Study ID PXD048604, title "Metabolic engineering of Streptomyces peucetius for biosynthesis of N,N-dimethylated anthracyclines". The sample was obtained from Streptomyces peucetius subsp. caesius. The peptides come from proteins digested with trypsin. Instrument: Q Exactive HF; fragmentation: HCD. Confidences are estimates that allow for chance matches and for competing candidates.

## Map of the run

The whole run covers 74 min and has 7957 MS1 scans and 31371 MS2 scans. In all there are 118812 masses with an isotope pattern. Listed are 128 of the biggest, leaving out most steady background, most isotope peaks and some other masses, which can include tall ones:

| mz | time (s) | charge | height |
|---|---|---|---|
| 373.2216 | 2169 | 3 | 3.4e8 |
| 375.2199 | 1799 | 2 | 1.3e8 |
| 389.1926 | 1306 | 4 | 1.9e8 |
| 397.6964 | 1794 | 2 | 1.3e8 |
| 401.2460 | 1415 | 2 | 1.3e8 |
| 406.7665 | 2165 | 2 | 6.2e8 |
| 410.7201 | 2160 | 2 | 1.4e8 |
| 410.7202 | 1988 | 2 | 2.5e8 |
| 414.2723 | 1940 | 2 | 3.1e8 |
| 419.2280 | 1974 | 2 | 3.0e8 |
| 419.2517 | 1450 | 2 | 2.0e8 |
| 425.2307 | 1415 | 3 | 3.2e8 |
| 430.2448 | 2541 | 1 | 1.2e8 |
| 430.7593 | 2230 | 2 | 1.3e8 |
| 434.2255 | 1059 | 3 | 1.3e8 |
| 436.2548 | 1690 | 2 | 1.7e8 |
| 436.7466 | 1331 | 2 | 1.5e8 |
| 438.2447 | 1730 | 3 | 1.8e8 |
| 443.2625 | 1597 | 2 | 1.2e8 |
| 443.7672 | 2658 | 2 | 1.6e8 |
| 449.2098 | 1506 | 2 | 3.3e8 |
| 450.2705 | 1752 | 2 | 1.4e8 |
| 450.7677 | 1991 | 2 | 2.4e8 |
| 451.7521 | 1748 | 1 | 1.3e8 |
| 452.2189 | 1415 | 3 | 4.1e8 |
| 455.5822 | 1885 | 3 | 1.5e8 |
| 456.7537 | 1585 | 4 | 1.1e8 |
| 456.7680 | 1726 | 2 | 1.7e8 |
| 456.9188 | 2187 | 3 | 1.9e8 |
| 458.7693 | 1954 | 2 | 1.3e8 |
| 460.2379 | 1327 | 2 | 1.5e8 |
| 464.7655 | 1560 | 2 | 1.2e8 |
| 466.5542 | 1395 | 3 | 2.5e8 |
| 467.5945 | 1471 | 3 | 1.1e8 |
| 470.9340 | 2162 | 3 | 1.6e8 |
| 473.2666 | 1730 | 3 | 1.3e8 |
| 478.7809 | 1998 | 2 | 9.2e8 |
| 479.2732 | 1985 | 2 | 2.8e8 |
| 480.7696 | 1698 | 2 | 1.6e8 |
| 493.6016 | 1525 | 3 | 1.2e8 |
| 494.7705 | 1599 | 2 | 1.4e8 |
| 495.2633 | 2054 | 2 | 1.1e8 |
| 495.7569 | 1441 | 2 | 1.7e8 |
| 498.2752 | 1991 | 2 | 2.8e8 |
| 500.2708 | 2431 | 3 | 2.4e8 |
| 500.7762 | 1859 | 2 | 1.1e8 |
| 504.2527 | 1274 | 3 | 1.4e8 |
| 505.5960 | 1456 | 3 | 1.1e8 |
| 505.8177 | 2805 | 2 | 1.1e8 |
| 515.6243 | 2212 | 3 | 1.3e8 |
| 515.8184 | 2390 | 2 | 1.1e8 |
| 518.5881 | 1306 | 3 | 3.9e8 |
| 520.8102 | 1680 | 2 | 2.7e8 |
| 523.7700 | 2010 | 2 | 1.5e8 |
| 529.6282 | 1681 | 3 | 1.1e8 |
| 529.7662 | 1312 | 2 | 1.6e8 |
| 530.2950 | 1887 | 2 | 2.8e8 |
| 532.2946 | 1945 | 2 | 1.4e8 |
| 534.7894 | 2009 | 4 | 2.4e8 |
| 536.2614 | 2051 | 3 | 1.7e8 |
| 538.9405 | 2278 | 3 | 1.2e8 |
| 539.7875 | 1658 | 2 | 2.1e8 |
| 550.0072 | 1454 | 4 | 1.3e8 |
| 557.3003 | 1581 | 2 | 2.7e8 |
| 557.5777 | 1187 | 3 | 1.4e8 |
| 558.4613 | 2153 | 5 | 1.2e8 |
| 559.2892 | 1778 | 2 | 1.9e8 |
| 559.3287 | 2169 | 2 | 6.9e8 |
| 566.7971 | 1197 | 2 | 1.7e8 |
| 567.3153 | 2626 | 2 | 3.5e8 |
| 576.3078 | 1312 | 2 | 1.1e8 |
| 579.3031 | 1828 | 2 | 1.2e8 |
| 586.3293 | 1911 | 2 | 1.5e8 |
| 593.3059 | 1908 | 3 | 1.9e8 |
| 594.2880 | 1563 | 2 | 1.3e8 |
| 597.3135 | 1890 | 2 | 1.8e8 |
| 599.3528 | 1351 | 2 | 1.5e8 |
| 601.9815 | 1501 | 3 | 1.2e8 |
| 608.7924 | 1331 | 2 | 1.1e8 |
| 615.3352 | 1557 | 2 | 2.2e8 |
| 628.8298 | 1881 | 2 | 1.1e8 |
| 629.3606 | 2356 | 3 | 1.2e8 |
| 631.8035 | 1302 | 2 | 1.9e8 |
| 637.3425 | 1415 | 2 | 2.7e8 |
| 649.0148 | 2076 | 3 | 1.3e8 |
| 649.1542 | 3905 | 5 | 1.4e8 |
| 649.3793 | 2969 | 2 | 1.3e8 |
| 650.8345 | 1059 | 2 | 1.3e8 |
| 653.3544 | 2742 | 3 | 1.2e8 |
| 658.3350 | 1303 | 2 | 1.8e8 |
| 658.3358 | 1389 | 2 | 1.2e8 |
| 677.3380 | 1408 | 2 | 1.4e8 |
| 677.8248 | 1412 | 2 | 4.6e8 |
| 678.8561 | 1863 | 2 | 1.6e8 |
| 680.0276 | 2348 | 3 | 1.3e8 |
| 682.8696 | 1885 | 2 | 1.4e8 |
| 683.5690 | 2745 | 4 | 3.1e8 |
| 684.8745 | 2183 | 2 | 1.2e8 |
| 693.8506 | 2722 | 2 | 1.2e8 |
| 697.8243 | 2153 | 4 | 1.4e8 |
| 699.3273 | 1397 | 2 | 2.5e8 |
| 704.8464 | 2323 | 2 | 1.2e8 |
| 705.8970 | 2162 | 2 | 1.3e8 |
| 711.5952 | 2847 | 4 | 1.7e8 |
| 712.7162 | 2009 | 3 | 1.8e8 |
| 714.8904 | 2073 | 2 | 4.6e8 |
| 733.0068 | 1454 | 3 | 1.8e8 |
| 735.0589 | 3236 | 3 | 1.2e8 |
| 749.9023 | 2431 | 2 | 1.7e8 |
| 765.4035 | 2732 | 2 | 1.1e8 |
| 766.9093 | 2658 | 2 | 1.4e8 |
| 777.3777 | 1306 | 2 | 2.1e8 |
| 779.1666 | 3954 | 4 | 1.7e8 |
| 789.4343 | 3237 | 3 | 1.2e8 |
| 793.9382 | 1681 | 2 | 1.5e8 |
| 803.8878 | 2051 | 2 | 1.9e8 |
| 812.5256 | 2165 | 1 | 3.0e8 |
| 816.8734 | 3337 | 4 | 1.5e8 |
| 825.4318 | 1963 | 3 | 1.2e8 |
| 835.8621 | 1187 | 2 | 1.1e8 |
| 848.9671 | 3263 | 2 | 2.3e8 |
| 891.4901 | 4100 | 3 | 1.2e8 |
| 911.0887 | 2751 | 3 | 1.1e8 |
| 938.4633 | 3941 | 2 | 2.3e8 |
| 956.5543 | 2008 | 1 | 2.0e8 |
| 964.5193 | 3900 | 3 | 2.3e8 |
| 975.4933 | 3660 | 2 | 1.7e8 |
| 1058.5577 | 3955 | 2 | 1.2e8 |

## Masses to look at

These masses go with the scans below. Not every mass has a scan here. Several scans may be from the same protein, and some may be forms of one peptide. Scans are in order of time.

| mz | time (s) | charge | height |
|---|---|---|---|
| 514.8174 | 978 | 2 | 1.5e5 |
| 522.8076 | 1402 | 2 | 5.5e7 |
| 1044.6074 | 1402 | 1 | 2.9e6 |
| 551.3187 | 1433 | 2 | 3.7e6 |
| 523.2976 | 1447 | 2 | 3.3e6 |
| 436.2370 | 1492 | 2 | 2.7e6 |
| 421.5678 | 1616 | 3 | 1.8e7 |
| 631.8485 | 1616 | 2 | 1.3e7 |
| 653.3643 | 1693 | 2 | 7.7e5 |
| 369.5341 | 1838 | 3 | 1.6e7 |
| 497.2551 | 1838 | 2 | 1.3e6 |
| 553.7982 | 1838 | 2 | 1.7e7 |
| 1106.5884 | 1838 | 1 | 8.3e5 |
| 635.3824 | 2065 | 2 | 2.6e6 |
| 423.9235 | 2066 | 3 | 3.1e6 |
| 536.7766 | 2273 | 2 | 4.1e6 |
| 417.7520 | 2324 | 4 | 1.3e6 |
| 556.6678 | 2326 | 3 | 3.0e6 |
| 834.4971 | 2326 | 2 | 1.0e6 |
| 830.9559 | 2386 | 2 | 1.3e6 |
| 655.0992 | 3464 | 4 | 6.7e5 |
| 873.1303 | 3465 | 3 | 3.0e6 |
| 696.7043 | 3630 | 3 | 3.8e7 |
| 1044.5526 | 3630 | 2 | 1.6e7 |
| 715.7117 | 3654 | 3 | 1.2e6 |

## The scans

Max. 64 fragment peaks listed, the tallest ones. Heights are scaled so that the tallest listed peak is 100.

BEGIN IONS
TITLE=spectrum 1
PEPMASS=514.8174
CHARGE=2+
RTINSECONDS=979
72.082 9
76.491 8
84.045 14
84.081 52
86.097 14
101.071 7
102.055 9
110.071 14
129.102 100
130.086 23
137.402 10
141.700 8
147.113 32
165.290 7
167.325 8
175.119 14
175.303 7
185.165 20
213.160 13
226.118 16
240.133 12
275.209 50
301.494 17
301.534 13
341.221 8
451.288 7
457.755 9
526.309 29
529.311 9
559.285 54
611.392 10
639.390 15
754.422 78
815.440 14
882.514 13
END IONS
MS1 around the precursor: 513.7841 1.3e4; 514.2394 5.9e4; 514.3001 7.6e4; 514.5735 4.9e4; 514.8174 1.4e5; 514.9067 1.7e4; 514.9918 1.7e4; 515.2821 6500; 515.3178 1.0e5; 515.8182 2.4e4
Labelled peaks:
y1 +K: 147.113
y2 +K: 275.209
b5: 526.309
b6 +I: 639.390
b7 +D: 754.422
b8 +K: 882.514
y1-18: 129.102
y1-17: 130.086
imm(V): 72.082
imm(K-17): 84.081
imm(L/I): 86.097
Shortlist:
  GRNVVIDKK, 95%

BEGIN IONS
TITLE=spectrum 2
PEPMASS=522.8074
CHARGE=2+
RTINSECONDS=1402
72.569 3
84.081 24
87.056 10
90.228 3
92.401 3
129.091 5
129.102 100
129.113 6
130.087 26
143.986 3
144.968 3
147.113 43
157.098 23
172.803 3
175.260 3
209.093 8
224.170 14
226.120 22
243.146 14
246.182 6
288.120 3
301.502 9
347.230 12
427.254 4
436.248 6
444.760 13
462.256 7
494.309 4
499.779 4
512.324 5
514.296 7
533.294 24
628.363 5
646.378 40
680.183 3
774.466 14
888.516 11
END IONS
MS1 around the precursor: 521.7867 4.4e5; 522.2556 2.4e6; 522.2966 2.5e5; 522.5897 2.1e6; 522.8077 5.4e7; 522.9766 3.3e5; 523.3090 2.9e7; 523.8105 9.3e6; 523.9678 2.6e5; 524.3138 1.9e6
Labelled peaks:
y1 +K: 147.113
y2 +V: 246.182
y3 +T: 347.230
y4 +D: 462.256
y5 +A: 533.294
y6 +L: 646.378
y7 +K: 774.466
y8 +N: 888.516
y8(2+): 444.760
b2 +GV: 157.098
b5 +NKL: 512.324
y1-17: 130.087
y6-18: 628.363
y8-17(2+): 436.248
b5-18: 494.309
a2: 129.102
a3: 243.146
precursor-17(2+): 514.296
int ADT: 288.120
imm(K-17): 84.081
imm(N): 87.056
Shortlist:
  GVNKLADTVK, 99%

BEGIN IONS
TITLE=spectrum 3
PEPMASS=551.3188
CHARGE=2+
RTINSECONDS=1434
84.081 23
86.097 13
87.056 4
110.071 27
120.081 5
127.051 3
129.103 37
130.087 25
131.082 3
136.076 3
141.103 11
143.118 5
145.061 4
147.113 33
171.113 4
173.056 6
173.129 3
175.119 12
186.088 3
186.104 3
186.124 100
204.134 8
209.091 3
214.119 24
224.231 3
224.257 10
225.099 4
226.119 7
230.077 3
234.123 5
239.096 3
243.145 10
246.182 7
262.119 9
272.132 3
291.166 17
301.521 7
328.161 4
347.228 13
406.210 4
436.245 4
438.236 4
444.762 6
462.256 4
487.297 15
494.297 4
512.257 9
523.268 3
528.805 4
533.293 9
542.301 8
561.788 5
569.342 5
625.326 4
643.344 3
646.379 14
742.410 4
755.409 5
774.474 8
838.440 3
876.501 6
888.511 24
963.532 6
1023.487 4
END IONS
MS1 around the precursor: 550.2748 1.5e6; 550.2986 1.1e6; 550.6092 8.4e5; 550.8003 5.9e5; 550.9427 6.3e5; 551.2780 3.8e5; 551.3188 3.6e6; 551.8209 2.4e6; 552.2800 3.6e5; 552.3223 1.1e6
Against scan 2, the neutral mass is about 57.02 Da heavier. The peaks in common include scan 2's y2, y3, y4, y5, y6, y7, y8 and y8(2+). Moved by the same mass: that scan's b2 to 214.119, b5 to 569.342.
Labelled peaks:
y1 +K: 147.113
y2 +V: 246.182
y3 +T: 347.228
y4 +D: 462.256
y5 +A: 533.293
y6 +L: 646.379
y7 +K: 774.474
y8 +N: 888.511
y8(2+): 444.762
y9(2+) +V: 494.297
b2 +(cam)-GV: 214.119
b3 +N: 328.161
b5 +KL: 569.342
b7 +AD: 755.409
y1-18: 129.103
y1-17: 130.087
y8-17(2+): 436.245
b8-18: 838.440
a1: 87.056
a2: 186.124
int NK: 243.145
imm(K-17): 84.081
imm(L/I): 86.097
Shortlist:
  (cam)-GVNKLADTVK, 90%

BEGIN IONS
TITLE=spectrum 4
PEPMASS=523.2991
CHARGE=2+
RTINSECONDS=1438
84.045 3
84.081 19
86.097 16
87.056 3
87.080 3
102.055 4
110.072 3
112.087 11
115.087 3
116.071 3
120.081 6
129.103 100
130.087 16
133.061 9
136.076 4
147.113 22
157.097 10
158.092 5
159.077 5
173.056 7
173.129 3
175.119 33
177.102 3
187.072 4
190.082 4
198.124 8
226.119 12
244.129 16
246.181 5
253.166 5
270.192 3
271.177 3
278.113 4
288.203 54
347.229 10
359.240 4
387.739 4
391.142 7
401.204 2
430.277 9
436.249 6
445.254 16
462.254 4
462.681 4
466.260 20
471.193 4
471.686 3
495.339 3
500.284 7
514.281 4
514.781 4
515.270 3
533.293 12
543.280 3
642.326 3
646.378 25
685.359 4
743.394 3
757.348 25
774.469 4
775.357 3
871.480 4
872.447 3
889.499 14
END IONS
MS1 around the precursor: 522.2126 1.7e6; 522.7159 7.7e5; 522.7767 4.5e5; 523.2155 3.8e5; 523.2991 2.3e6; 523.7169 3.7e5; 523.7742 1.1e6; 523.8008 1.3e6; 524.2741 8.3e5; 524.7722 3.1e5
Compared with scan 2, the neutral mass is about 0.98 Da heavier. Shared peaks include scan 2's b2, y1, y2, y3, y4, y5, y6 and y7. Shifted by that mass, divided by the ion's charge: that scan's y8 to 889.499, y8(2+) to 445.254.
Labelled peaks:
y1 +K: 147.113
y2 +V: 246.181
y3 +T: 347.229
y4 +D: 462.254
y5 +A: 533.293
y6 +L: 646.378
y7 +K: 774.469
y7(2+): 387.739
y8 +N(deam): 889.499
y8(2+): 445.254
b2 +GV: 157.097
y1-17: 130.087
y8-18: 871.480
y8-18(2+): 436.249
a2: 129.103
a3: 244.129
precursor-17(2+): 514.781
int AD-28: 159.077
int AD: 187.072
int LADT: 401.204
imm(K-17): 84.081
imm(L/I): 86.097
Shortlist:
  GVN(deam)KLADTVK, 99%

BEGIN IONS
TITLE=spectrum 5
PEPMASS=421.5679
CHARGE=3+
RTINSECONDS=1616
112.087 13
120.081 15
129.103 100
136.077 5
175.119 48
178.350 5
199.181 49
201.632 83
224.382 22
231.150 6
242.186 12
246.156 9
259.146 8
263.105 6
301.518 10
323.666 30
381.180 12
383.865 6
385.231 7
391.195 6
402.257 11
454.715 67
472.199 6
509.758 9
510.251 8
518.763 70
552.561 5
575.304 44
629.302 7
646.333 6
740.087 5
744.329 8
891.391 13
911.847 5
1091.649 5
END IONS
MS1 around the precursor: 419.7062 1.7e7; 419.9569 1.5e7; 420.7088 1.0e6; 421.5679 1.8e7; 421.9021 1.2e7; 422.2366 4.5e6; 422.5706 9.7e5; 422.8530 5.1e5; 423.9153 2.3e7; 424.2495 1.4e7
Labelled peaks:
y1 +R: 175.119
y3 +AR: 402.257
y3(2+): 201.632
y4(2+) +D: 259.146
y5 +E: 646.333
y5(2+): 323.666
y6(2+) +D: 381.180
y7(2+) +F: 454.715
y8(2+) +K: 518.763
y9(2+) +L: 575.304
y3-17: 385.231
y5-17: 629.302
y6-17: 744.329
y7-17: 891.391
y8-18(2+): 509.758
y8-17(2+): 510.251
a2: 199.181
int LK: 242.186
int FD: 263.105
int KFD: 391.195
imm(R-17): 112.087
imm(F): 120.081
Shortlist:
  ILKFDEDARR, 99%

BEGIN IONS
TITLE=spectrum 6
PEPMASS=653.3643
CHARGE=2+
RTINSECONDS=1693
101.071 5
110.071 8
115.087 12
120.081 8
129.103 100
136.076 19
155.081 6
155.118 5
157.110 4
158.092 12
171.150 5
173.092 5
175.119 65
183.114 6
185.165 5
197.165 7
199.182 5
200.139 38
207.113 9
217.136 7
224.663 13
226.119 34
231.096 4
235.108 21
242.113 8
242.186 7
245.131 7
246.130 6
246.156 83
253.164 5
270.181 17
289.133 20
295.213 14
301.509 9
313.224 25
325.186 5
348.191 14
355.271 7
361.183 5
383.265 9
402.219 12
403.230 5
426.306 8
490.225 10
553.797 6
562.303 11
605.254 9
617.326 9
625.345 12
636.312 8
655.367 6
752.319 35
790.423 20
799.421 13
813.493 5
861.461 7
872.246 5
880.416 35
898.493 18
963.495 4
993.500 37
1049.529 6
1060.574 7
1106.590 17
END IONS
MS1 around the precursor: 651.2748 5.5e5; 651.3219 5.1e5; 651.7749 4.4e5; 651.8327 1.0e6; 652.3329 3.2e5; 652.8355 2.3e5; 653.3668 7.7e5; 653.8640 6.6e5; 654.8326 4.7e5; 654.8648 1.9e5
Labelled peaks:
y1 +R: 175.119
y2 +A: 246.156
y3 +D: 361.183
y4 +E: 490.225
y5 +D: 605.254
y6 +F: 752.319
y7 +K: 880.416
y8 +L: 993.500
y9 +I: 1106.590
y9(2+): 553.797
b2 +AK: 200.139
b3 +I: 313.224
b4 +L: 426.306
b9: 1060.574
y1-18: 157.110
y1-17: 158.092
b2-17: 183.114
b3-18: 295.213
int KI: 242.186
int KIL: 355.271
imm(F): 120.081
Shortlist:
  AKILKFDEDAR, 99%

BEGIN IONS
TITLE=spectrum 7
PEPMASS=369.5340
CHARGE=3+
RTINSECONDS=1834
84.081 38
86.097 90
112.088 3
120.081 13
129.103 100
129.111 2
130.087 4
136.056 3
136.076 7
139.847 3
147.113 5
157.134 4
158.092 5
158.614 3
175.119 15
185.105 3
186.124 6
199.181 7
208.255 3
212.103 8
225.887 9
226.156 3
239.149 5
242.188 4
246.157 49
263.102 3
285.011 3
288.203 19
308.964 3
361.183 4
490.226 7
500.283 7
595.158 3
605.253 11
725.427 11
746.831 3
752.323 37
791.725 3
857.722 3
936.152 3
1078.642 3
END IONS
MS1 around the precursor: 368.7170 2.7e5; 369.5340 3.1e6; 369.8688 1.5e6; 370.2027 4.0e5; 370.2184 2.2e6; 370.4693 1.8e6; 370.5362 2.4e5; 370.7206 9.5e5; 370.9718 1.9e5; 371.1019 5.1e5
Relative to scan 5, the neutral mass is about 156.10 Da lighter. Shared peaks include that scan's y1. Moved by the same mass: scan 5's y3 to 246.157 (y2 here), y5 to 490.226 (y4 here).
Labelled peaks:
y1 +R: 175.119
y2 +A: 246.157
y3 +D: 361.183
y4 +E: 490.226
y5 +D: 605.253
y6 +F: 752.323
y1-17: 158.092
a2: 199.181
int LK: 242.188
int FD: 263.102
imm(K-17): 84.081
imm(L/I): 86.097
imm(R-17): 112.088
imm(F): 120.081
Shortlist:
  ILKFDEDAR, 99%

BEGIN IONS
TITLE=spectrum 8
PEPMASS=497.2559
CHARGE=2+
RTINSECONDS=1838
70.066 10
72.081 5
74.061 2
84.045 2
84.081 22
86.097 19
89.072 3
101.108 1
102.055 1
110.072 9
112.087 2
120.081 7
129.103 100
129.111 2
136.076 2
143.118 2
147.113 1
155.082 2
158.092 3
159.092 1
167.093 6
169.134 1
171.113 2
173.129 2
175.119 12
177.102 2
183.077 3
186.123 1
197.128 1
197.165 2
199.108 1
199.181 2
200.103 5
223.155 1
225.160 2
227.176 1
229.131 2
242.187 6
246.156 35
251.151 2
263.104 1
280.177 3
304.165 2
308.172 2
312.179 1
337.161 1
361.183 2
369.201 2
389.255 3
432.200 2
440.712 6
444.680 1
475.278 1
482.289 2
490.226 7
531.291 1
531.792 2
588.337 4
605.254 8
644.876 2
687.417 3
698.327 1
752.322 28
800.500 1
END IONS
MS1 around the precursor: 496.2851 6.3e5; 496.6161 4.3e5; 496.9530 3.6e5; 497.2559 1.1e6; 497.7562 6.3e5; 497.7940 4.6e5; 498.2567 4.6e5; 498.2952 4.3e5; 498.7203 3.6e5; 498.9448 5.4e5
Relative to scan 7, this peptide measures about 113.08 Da lighter. The two peak together, so the shorter may have broken off the longer in the ion source. Recurring here: scan 7's y1, y2, y3, y4, y5 and y6.
Labelled peaks:
y1 +R: 175.119
y2 +A: 246.156
y3 +D: 361.183
y4 +E: 490.226
y5 +D: 605.254
y6 +F: 752.322
y7(2+) +K: 440.712
b2 +LK: 242.187
b3 +F: 389.255
y1-17: 158.092
y2-17: 229.131
y7-17(2+): 432.200
b2-17: 225.160
imm(E-18): 84.045
imm(K-17): 84.081
imm(L/I): 86.097
imm(K): 101.108
imm(E): 102.055
imm(R-17): 112.087
imm(F): 120.081
Shortlist:
  LKFDEDAR, 99%

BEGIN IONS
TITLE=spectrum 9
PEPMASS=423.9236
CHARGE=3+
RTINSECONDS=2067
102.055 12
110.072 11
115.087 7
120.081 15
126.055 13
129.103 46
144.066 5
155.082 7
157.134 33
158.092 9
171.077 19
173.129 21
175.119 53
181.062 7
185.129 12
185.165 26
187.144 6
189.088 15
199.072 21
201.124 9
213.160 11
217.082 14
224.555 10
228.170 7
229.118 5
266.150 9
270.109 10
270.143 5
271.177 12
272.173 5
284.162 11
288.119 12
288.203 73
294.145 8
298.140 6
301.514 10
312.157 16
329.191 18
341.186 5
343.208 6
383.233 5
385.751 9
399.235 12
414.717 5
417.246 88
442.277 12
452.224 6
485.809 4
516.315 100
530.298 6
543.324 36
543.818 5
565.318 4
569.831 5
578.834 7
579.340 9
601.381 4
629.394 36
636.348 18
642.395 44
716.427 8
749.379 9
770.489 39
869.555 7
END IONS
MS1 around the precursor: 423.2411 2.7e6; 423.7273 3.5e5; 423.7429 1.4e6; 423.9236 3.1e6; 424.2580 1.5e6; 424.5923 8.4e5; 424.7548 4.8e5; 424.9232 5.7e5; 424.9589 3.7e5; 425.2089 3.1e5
Labelled peaks:
y1 +R: 175.119
y2 +P: 272.173
y3 +G: 329.191
y4 +I: 442.277
y5 +T: 543.324
y6 +V: 642.395
y7 +K: 770.489
y7(2+): 385.751
y8 +V: 869.555
y9(2+) +T: 485.809
y11(2+) +AD: 578.834
b2 +LA: 185.129
y1-17: 158.092
y11-18(2+): 569.831
a2: 157.134
int ADT-18: 270.109
int ADT: 288.119
y11(2+) iso1: 579.340
Shortlist:
  LADTVKVTIGPR, 99%

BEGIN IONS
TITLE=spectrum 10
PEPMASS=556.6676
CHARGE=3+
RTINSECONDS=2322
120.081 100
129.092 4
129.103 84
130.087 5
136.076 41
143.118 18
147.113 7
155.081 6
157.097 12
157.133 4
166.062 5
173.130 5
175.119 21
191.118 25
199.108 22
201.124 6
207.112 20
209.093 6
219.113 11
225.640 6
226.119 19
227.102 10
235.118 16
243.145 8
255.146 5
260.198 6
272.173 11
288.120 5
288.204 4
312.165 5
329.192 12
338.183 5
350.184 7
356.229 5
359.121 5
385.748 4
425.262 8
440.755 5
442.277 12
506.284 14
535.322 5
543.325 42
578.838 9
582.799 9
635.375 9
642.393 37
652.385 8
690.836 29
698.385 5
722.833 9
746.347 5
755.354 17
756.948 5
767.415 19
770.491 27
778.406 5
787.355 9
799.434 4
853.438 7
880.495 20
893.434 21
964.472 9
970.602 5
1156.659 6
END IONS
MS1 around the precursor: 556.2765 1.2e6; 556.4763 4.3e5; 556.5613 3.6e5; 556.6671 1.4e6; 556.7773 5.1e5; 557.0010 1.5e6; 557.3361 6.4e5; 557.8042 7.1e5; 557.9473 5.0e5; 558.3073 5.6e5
Relative to scan 9, the neutral mass is about 398.23 Da heavier. Shared peaks include that scan's y2, y3, y4, y5, y6, y7, y7(2+) and y11(2+).
Labelled peaks:
y1 +R: 175.119
y2 +P: 272.173
y3 +G: 329.192
y4 +I: 442.277
y5 +T: 543.325
y6 +V: 642.393
y7 +K: 770.491
y7(2+): 385.748
y9 +TV: 970.602
y11 +AD: 1156.659
y11(2+): 578.838
y12(2+) +L: 635.375
b2 +GV: 157.097
b7: 698.385
b8 +T: 799.434
y2-17: 255.146
y3-17: 312.165
b4-18(2+): 191.118
b9-18: 880.495
a2: 129.103
a3: 243.145
int GP: 155.081
int TV-28: 173.130
int TV: 201.124
int ADT: 288.120
int NKL: 356.229
Shortlist:
  GVNKLADTVKVTIGPR, 99%
Probable co-eluting peptide: FADENFQLK [z=2] - y1 147.113, b2 219.113, y2 260.198, y4 535.322, y6 778.406, y7 893.434, y8 964.472

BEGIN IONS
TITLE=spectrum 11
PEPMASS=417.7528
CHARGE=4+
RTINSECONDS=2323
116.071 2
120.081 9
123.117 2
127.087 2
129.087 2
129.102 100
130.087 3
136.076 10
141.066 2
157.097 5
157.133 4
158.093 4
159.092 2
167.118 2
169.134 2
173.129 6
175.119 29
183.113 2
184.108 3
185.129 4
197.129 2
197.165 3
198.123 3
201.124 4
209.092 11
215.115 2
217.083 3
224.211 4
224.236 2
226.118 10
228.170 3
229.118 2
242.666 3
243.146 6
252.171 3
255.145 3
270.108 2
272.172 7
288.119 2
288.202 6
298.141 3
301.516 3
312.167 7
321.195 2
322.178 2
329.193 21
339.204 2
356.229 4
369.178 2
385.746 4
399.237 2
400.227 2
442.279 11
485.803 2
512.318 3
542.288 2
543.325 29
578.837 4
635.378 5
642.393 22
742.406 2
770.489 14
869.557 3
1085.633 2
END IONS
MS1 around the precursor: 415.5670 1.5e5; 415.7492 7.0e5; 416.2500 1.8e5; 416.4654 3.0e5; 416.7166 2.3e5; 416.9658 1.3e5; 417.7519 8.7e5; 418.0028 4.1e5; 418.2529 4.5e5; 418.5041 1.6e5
The same neutral mass as scan 10, in a different charge state and at about the same time. The peaks in common include that scan's y3, y4, y5, y6, y7, y7(2+), y11(2+) and y12(2+).
Labelled peaks:
y1 +R: 175.119
y2 +P: 272.172
y3 +G: 329.193
y4 +I: 442.279
y5 +T: 543.325
y6 +V: 642.393
y7 +K: 770.489
y7(2+): 385.746
y8 +V: 869.557
y9(2+) +T: 485.803
y10 +D: 1085.633
y11(2+) +A: 578.837
y12(2+) +L: 635.378
b2 +GV: 157.097
b4 +NK: 399.237
b5 +L: 512.318
y1-17: 158.093
y2-17: 255.145
y3-17: 312.167
a2: 129.102
a3: 243.146
int LA-28: 157.133
int TV-28: 173.129
int TV-18: 183.113
int LA: 185.129
int TV: 201.124
int DT: 217.083
int VK: 228.170
int ADT-18: 270.108
int ADT: 288.119
int NKL: 356.229
Shortlist:
  GVNKLADTVKVTIGPR, 99%

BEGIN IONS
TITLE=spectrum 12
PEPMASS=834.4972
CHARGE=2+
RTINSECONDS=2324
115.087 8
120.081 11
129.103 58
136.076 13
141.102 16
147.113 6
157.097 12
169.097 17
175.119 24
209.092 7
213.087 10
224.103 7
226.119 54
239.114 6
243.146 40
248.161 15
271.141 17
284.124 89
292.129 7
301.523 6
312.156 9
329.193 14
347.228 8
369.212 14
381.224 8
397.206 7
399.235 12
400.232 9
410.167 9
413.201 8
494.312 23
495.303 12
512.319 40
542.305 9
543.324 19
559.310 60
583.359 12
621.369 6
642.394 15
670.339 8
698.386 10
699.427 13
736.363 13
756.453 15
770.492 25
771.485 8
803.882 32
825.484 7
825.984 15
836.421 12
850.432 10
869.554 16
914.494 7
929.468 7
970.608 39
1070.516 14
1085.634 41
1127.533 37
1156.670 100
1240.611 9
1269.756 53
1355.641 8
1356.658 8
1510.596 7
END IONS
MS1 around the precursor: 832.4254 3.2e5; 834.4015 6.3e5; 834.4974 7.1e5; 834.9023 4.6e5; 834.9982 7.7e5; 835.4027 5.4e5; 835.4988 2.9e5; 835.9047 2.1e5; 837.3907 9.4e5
Same neutral mass as scan 10, in a different charge state and at about the same time. Recurring here: scan 10's b7, y1, y3, y5, y6, y7, y9 and y11.
Labelled peaks:
y1 +R: 175.119
y3 +GP: 329.193
y5 +TI: 543.324
y6 +V: 642.394
y7 +K: 770.492
y8 +V: 869.554
y9 +T: 970.608
y10 +D: 1085.634
y11 +A: 1156.670
y12 +L: 1269.756
y13(2+) +K: 699.427
y14(2+) +N: 756.453
b2 +GV: 157.097
b3 +N: 271.141
b4 +K: 399.235
b5 +L: 512.319
b6 +A: 583.359
b7 +D: 698.386
b4-18: 381.224
b5-18: 494.312
a2: 129.103
a3: 243.146
precursor-18(2+): 825.484
precursor-17(2+): 825.984
int TIGP: 369.212
Shortlist:
  GVNKLADTVKVTIGPR, 99%

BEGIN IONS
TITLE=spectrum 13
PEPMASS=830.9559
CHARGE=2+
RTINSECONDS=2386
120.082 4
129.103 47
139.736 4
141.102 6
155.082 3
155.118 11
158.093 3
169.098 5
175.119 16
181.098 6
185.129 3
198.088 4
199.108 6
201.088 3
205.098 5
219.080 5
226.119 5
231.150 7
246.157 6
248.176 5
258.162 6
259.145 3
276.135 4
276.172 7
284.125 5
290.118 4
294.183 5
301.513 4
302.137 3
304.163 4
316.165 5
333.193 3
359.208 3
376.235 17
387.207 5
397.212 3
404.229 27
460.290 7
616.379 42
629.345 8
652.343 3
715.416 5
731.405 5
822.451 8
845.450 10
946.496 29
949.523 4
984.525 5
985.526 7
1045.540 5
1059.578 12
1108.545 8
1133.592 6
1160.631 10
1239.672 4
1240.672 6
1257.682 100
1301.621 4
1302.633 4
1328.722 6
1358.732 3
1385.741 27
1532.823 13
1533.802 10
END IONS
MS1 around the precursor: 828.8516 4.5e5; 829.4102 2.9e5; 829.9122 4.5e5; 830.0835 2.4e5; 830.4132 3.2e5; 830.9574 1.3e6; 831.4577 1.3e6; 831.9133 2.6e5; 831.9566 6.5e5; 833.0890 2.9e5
Labelled peaks:
y1 +R: 175.119
y2 +A: 246.157
y4 +TI: 460.290
y6 +GV: 616.379
y7 +D: 731.405
y8 +N: 845.450
y9 +T: 946.496
y10 +I: 1059.578
y11 +T: 1160.631
y12 +P: 1257.682
y12(2+): 629.345
y13 +A: 1328.722
y14 +G: 1385.741
y15 +F: 1532.823
b2 +KF: 276.172
b3 +G: 333.193
b4 +A: 404.229
b7 +PTI: 715.416
b10 +TND: 1045.540
y1-17: 158.093
y12-18: 1239.672
b2-18: 258.162
b2-17: 259.145
b3-17: 316.165
b4-17: 387.207
a2: 248.176
a4: 376.235
precursor-17(2+): 822.451
int AP-28: 141.102
int AP: 169.098
int PT-18: 181.098
int IA: 185.129
int PT: 199.108
int FG: 205.098
int GAP: 226.119
int FGA: 276.135
imm(F): 120.082
y12-18 iso1: 1240.672
Shortlist:
  KFGAPTITNDGVTIAR, 99%

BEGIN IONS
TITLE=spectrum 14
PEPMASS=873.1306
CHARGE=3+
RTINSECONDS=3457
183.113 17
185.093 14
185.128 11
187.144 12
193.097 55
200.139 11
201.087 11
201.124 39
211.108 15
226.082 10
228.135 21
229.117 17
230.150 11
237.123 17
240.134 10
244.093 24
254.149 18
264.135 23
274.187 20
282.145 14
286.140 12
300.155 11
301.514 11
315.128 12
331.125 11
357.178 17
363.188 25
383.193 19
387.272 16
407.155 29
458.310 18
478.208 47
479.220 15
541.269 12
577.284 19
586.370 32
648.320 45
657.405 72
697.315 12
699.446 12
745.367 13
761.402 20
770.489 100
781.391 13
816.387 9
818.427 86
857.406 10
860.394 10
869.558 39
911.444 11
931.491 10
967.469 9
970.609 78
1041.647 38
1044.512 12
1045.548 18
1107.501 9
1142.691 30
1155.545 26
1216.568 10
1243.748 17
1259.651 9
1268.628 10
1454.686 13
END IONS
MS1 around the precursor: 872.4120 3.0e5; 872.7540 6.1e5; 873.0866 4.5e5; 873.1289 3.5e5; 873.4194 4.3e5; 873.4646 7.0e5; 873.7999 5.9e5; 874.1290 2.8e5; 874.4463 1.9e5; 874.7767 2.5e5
Labelled peaks:
y2 +VR: 274.187
y3 +L: 387.272
y4 +A: 458.310
y5 +Q: 586.370
y6 +A: 657.405
y7 +L: 770.489
y8 +V: 869.558
y9 +T: 970.609
y10 +A: 1041.647
y11 +T: 1142.691
y12 +T: 1243.748
b2 +EV: 229.117
b3 +A: 300.155
b7: 745.367
b8 +D: 860.394
b10 +IA: 1044.512
b12 +GD: 1216.568
b2-18: 211.108
b3-18: 282.145
b4-18: 383.193
a2: 201.124
int IA: 185.128
int TK: 230.150
int AGD: 244.093
int GDGT: 331.125
int DIAG: 357.178
Shortlist:
  EVATKTN(deam)DIAGDGTTTATVLAQALVR, 95%

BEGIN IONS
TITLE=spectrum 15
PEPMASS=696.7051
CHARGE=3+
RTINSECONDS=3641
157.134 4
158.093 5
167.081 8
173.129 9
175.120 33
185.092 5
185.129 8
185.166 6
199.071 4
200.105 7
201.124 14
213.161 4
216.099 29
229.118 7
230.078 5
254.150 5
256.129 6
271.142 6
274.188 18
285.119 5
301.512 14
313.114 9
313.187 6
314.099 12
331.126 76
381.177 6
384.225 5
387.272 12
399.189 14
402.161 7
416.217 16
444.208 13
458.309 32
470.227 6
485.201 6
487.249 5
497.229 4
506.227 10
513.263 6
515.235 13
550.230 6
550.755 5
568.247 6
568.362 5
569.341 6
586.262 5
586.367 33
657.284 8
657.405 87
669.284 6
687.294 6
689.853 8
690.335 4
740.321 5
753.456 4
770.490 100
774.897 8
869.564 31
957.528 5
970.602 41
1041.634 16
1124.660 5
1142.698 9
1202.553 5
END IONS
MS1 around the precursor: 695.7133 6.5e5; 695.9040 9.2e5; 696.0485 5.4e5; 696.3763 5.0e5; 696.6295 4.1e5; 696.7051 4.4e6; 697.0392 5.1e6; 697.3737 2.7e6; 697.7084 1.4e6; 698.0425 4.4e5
Compared with scan 14, this peptide measures about 529.28 Da lighter. Recurring here: that scan's y4, y5, y6, y7, y8, y9, y10 and y11. Moved by the same mass: scan 14's b8 to 331.126 (b3 here), b12 to 687.294 (b7 here).
Labelled peaks:
y1 +R: 175.120
y2 +V: 274.188
y3 +L: 387.272
y4 +A: 458.309
y5 +Q: 586.367
y6 +A: 657.405
y7 +L: 770.490
y8 +V: 869.564
y9 +T: 970.602
y10 +A: 1041.634
y11 +T: 1142.698
b2 +TN: 216.099
b3 +D: 331.126
b4 +I: 444.208
b7 +AGD: 687.294
y1-17: 158.093
y5-17: 569.341
y7-17: 753.456
b2-17: 199.071
b3-18: 313.114
b3-17: 314.099
b5-18: 497.229
b7-18: 669.284
a4: 416.217
int IA-28: 157.134
int TV-28: 173.129
int IA: 185.129
int VL-28: 185.166
int AQ: 200.105
int TV: 201.124
int VL: 213.161
int DI: 229.118
int ND: 230.078
int AQA: 271.142
int LAQ: 313.187
int LAQA: 384.225
Shortlist:
  TNDIAGDGTTTATVLAQALVR, 99%

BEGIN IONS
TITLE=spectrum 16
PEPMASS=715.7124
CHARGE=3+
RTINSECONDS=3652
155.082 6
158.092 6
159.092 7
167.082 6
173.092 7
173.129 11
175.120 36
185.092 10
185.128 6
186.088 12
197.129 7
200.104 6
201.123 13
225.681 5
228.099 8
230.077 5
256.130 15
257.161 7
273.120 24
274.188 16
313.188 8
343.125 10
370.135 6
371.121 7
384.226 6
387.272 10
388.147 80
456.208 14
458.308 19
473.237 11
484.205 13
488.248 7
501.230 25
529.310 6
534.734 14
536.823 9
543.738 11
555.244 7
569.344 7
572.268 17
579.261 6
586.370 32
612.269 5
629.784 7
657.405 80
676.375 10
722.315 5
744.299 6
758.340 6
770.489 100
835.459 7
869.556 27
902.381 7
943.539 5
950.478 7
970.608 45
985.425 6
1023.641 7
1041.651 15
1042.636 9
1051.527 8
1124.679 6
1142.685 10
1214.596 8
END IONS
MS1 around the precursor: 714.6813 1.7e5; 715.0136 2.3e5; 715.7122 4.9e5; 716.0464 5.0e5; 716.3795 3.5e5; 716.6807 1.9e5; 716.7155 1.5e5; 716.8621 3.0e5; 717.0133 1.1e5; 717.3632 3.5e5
Compared with scan 15, this peptide measures about 57.02 Da heavier. The peaks in common include that scan's y4, y5, y6, y7, y8, y9, y10 and y11. Moved by the same mass: that scan's b2 to 273.120, b3 to 388.147, b4 to 501.230.
Labelled peaks:
y1 +R: 175.120
y2 +V: 274.188
y3 +L: 387.272
y4 +A: 458.308
y5 +Q: 586.370
y6 +A: 657.405
y7 +L: 770.489
y8 +V: 869.556
y9 +T: 970.608
y10 +A: 1041.651
y11 +T: 1142.685
b2 +(cam)-TN: 273.120
b3 +D: 388.147
b4 +I: 501.230
b5 +A: 572.268
b9: 902.381
y1-17: 158.092
y2-17: 257.161
y5-17: 569.344
y10-18: 1023.641
y11-18: 1124.679
b3-18: 370.135
b3-17: 371.121
b4-17: 484.205
b5-17: 555.244
b6-17: 612.269
b10-18: 985.425
a4: 473.237
int TA-18: 155.082
int TA: 173.092
int TV-28: 173.129
int IA: 185.128
int AQ: 200.104
int TV: 201.123
int ND: 230.077
int LAQ: 313.188
int LAQA: 384.226
Shortlist:
  (cam)-TNDIAGDGTTTATVLAQALVR, 65%

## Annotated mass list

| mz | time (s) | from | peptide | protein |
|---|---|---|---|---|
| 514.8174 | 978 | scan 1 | GRNVVIDKK | groL |
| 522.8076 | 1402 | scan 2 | GVNKLADTVK | groL |
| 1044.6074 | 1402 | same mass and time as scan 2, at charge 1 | GVNKLADTVK | groL |
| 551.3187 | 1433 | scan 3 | (cam)-GVNKLADTVK | groL |
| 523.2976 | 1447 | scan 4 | GVN(deam)KLADTVK | groL |
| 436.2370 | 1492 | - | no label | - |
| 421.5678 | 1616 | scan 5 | ILKFDEDARR | groL |
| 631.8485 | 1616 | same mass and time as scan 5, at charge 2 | ILKFDEDARR | groL |
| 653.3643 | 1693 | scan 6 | AKILKFDEDAR | groL |
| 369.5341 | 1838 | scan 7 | ILKFDEDAR | groL |
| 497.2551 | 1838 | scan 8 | LKFDEDAR | groL |
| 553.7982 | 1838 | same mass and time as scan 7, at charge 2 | ILKFDEDAR | groL |
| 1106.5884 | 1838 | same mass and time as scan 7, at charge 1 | ILKFDEDAR | groL |
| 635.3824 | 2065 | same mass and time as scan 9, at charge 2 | LADTVKVTIGPR | groL |
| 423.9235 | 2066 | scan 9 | LADTVKVTIGPR | groL |
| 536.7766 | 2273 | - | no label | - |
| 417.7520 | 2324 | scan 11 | GVNKLADTVKVTIGPR | groL |
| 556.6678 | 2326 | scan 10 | GVNKLADTVKVTIGPR | groL |
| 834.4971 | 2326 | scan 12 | GVNKLADTVKVTIGPR | groL |
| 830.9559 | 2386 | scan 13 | KFGAPTITNDGVTIAR | groL |
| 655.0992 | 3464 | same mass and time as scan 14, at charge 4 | EVATKTN(deam)DIAGDGTTTATVLAQALVR | groL |
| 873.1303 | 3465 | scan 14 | EVATKTN(deam)DIAGDGTTTATVLAQALVR | groL |
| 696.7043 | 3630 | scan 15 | TNDIAGDGTTTATVLAQALVR | groL |
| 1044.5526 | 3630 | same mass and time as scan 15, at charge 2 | TNDIAGDGTTTATVLAQALVR | groL |
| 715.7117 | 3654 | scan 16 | (cam)-TNDIAGDGTTTATVLAQALVR (uncertain) | groL, if the peptide is right |

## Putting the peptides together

- Scans 1, 2, 3, 4, 5, 6, 7, 8, 9, 10, 11, 12, 13, 14 and 15: 11 peptides of Chaperonin GroEL (groL, A0ABY6IDB0). These scans cover residues 2-13, 18-57 and 75-100 of its 542 residues. Scan 16 may belong here too.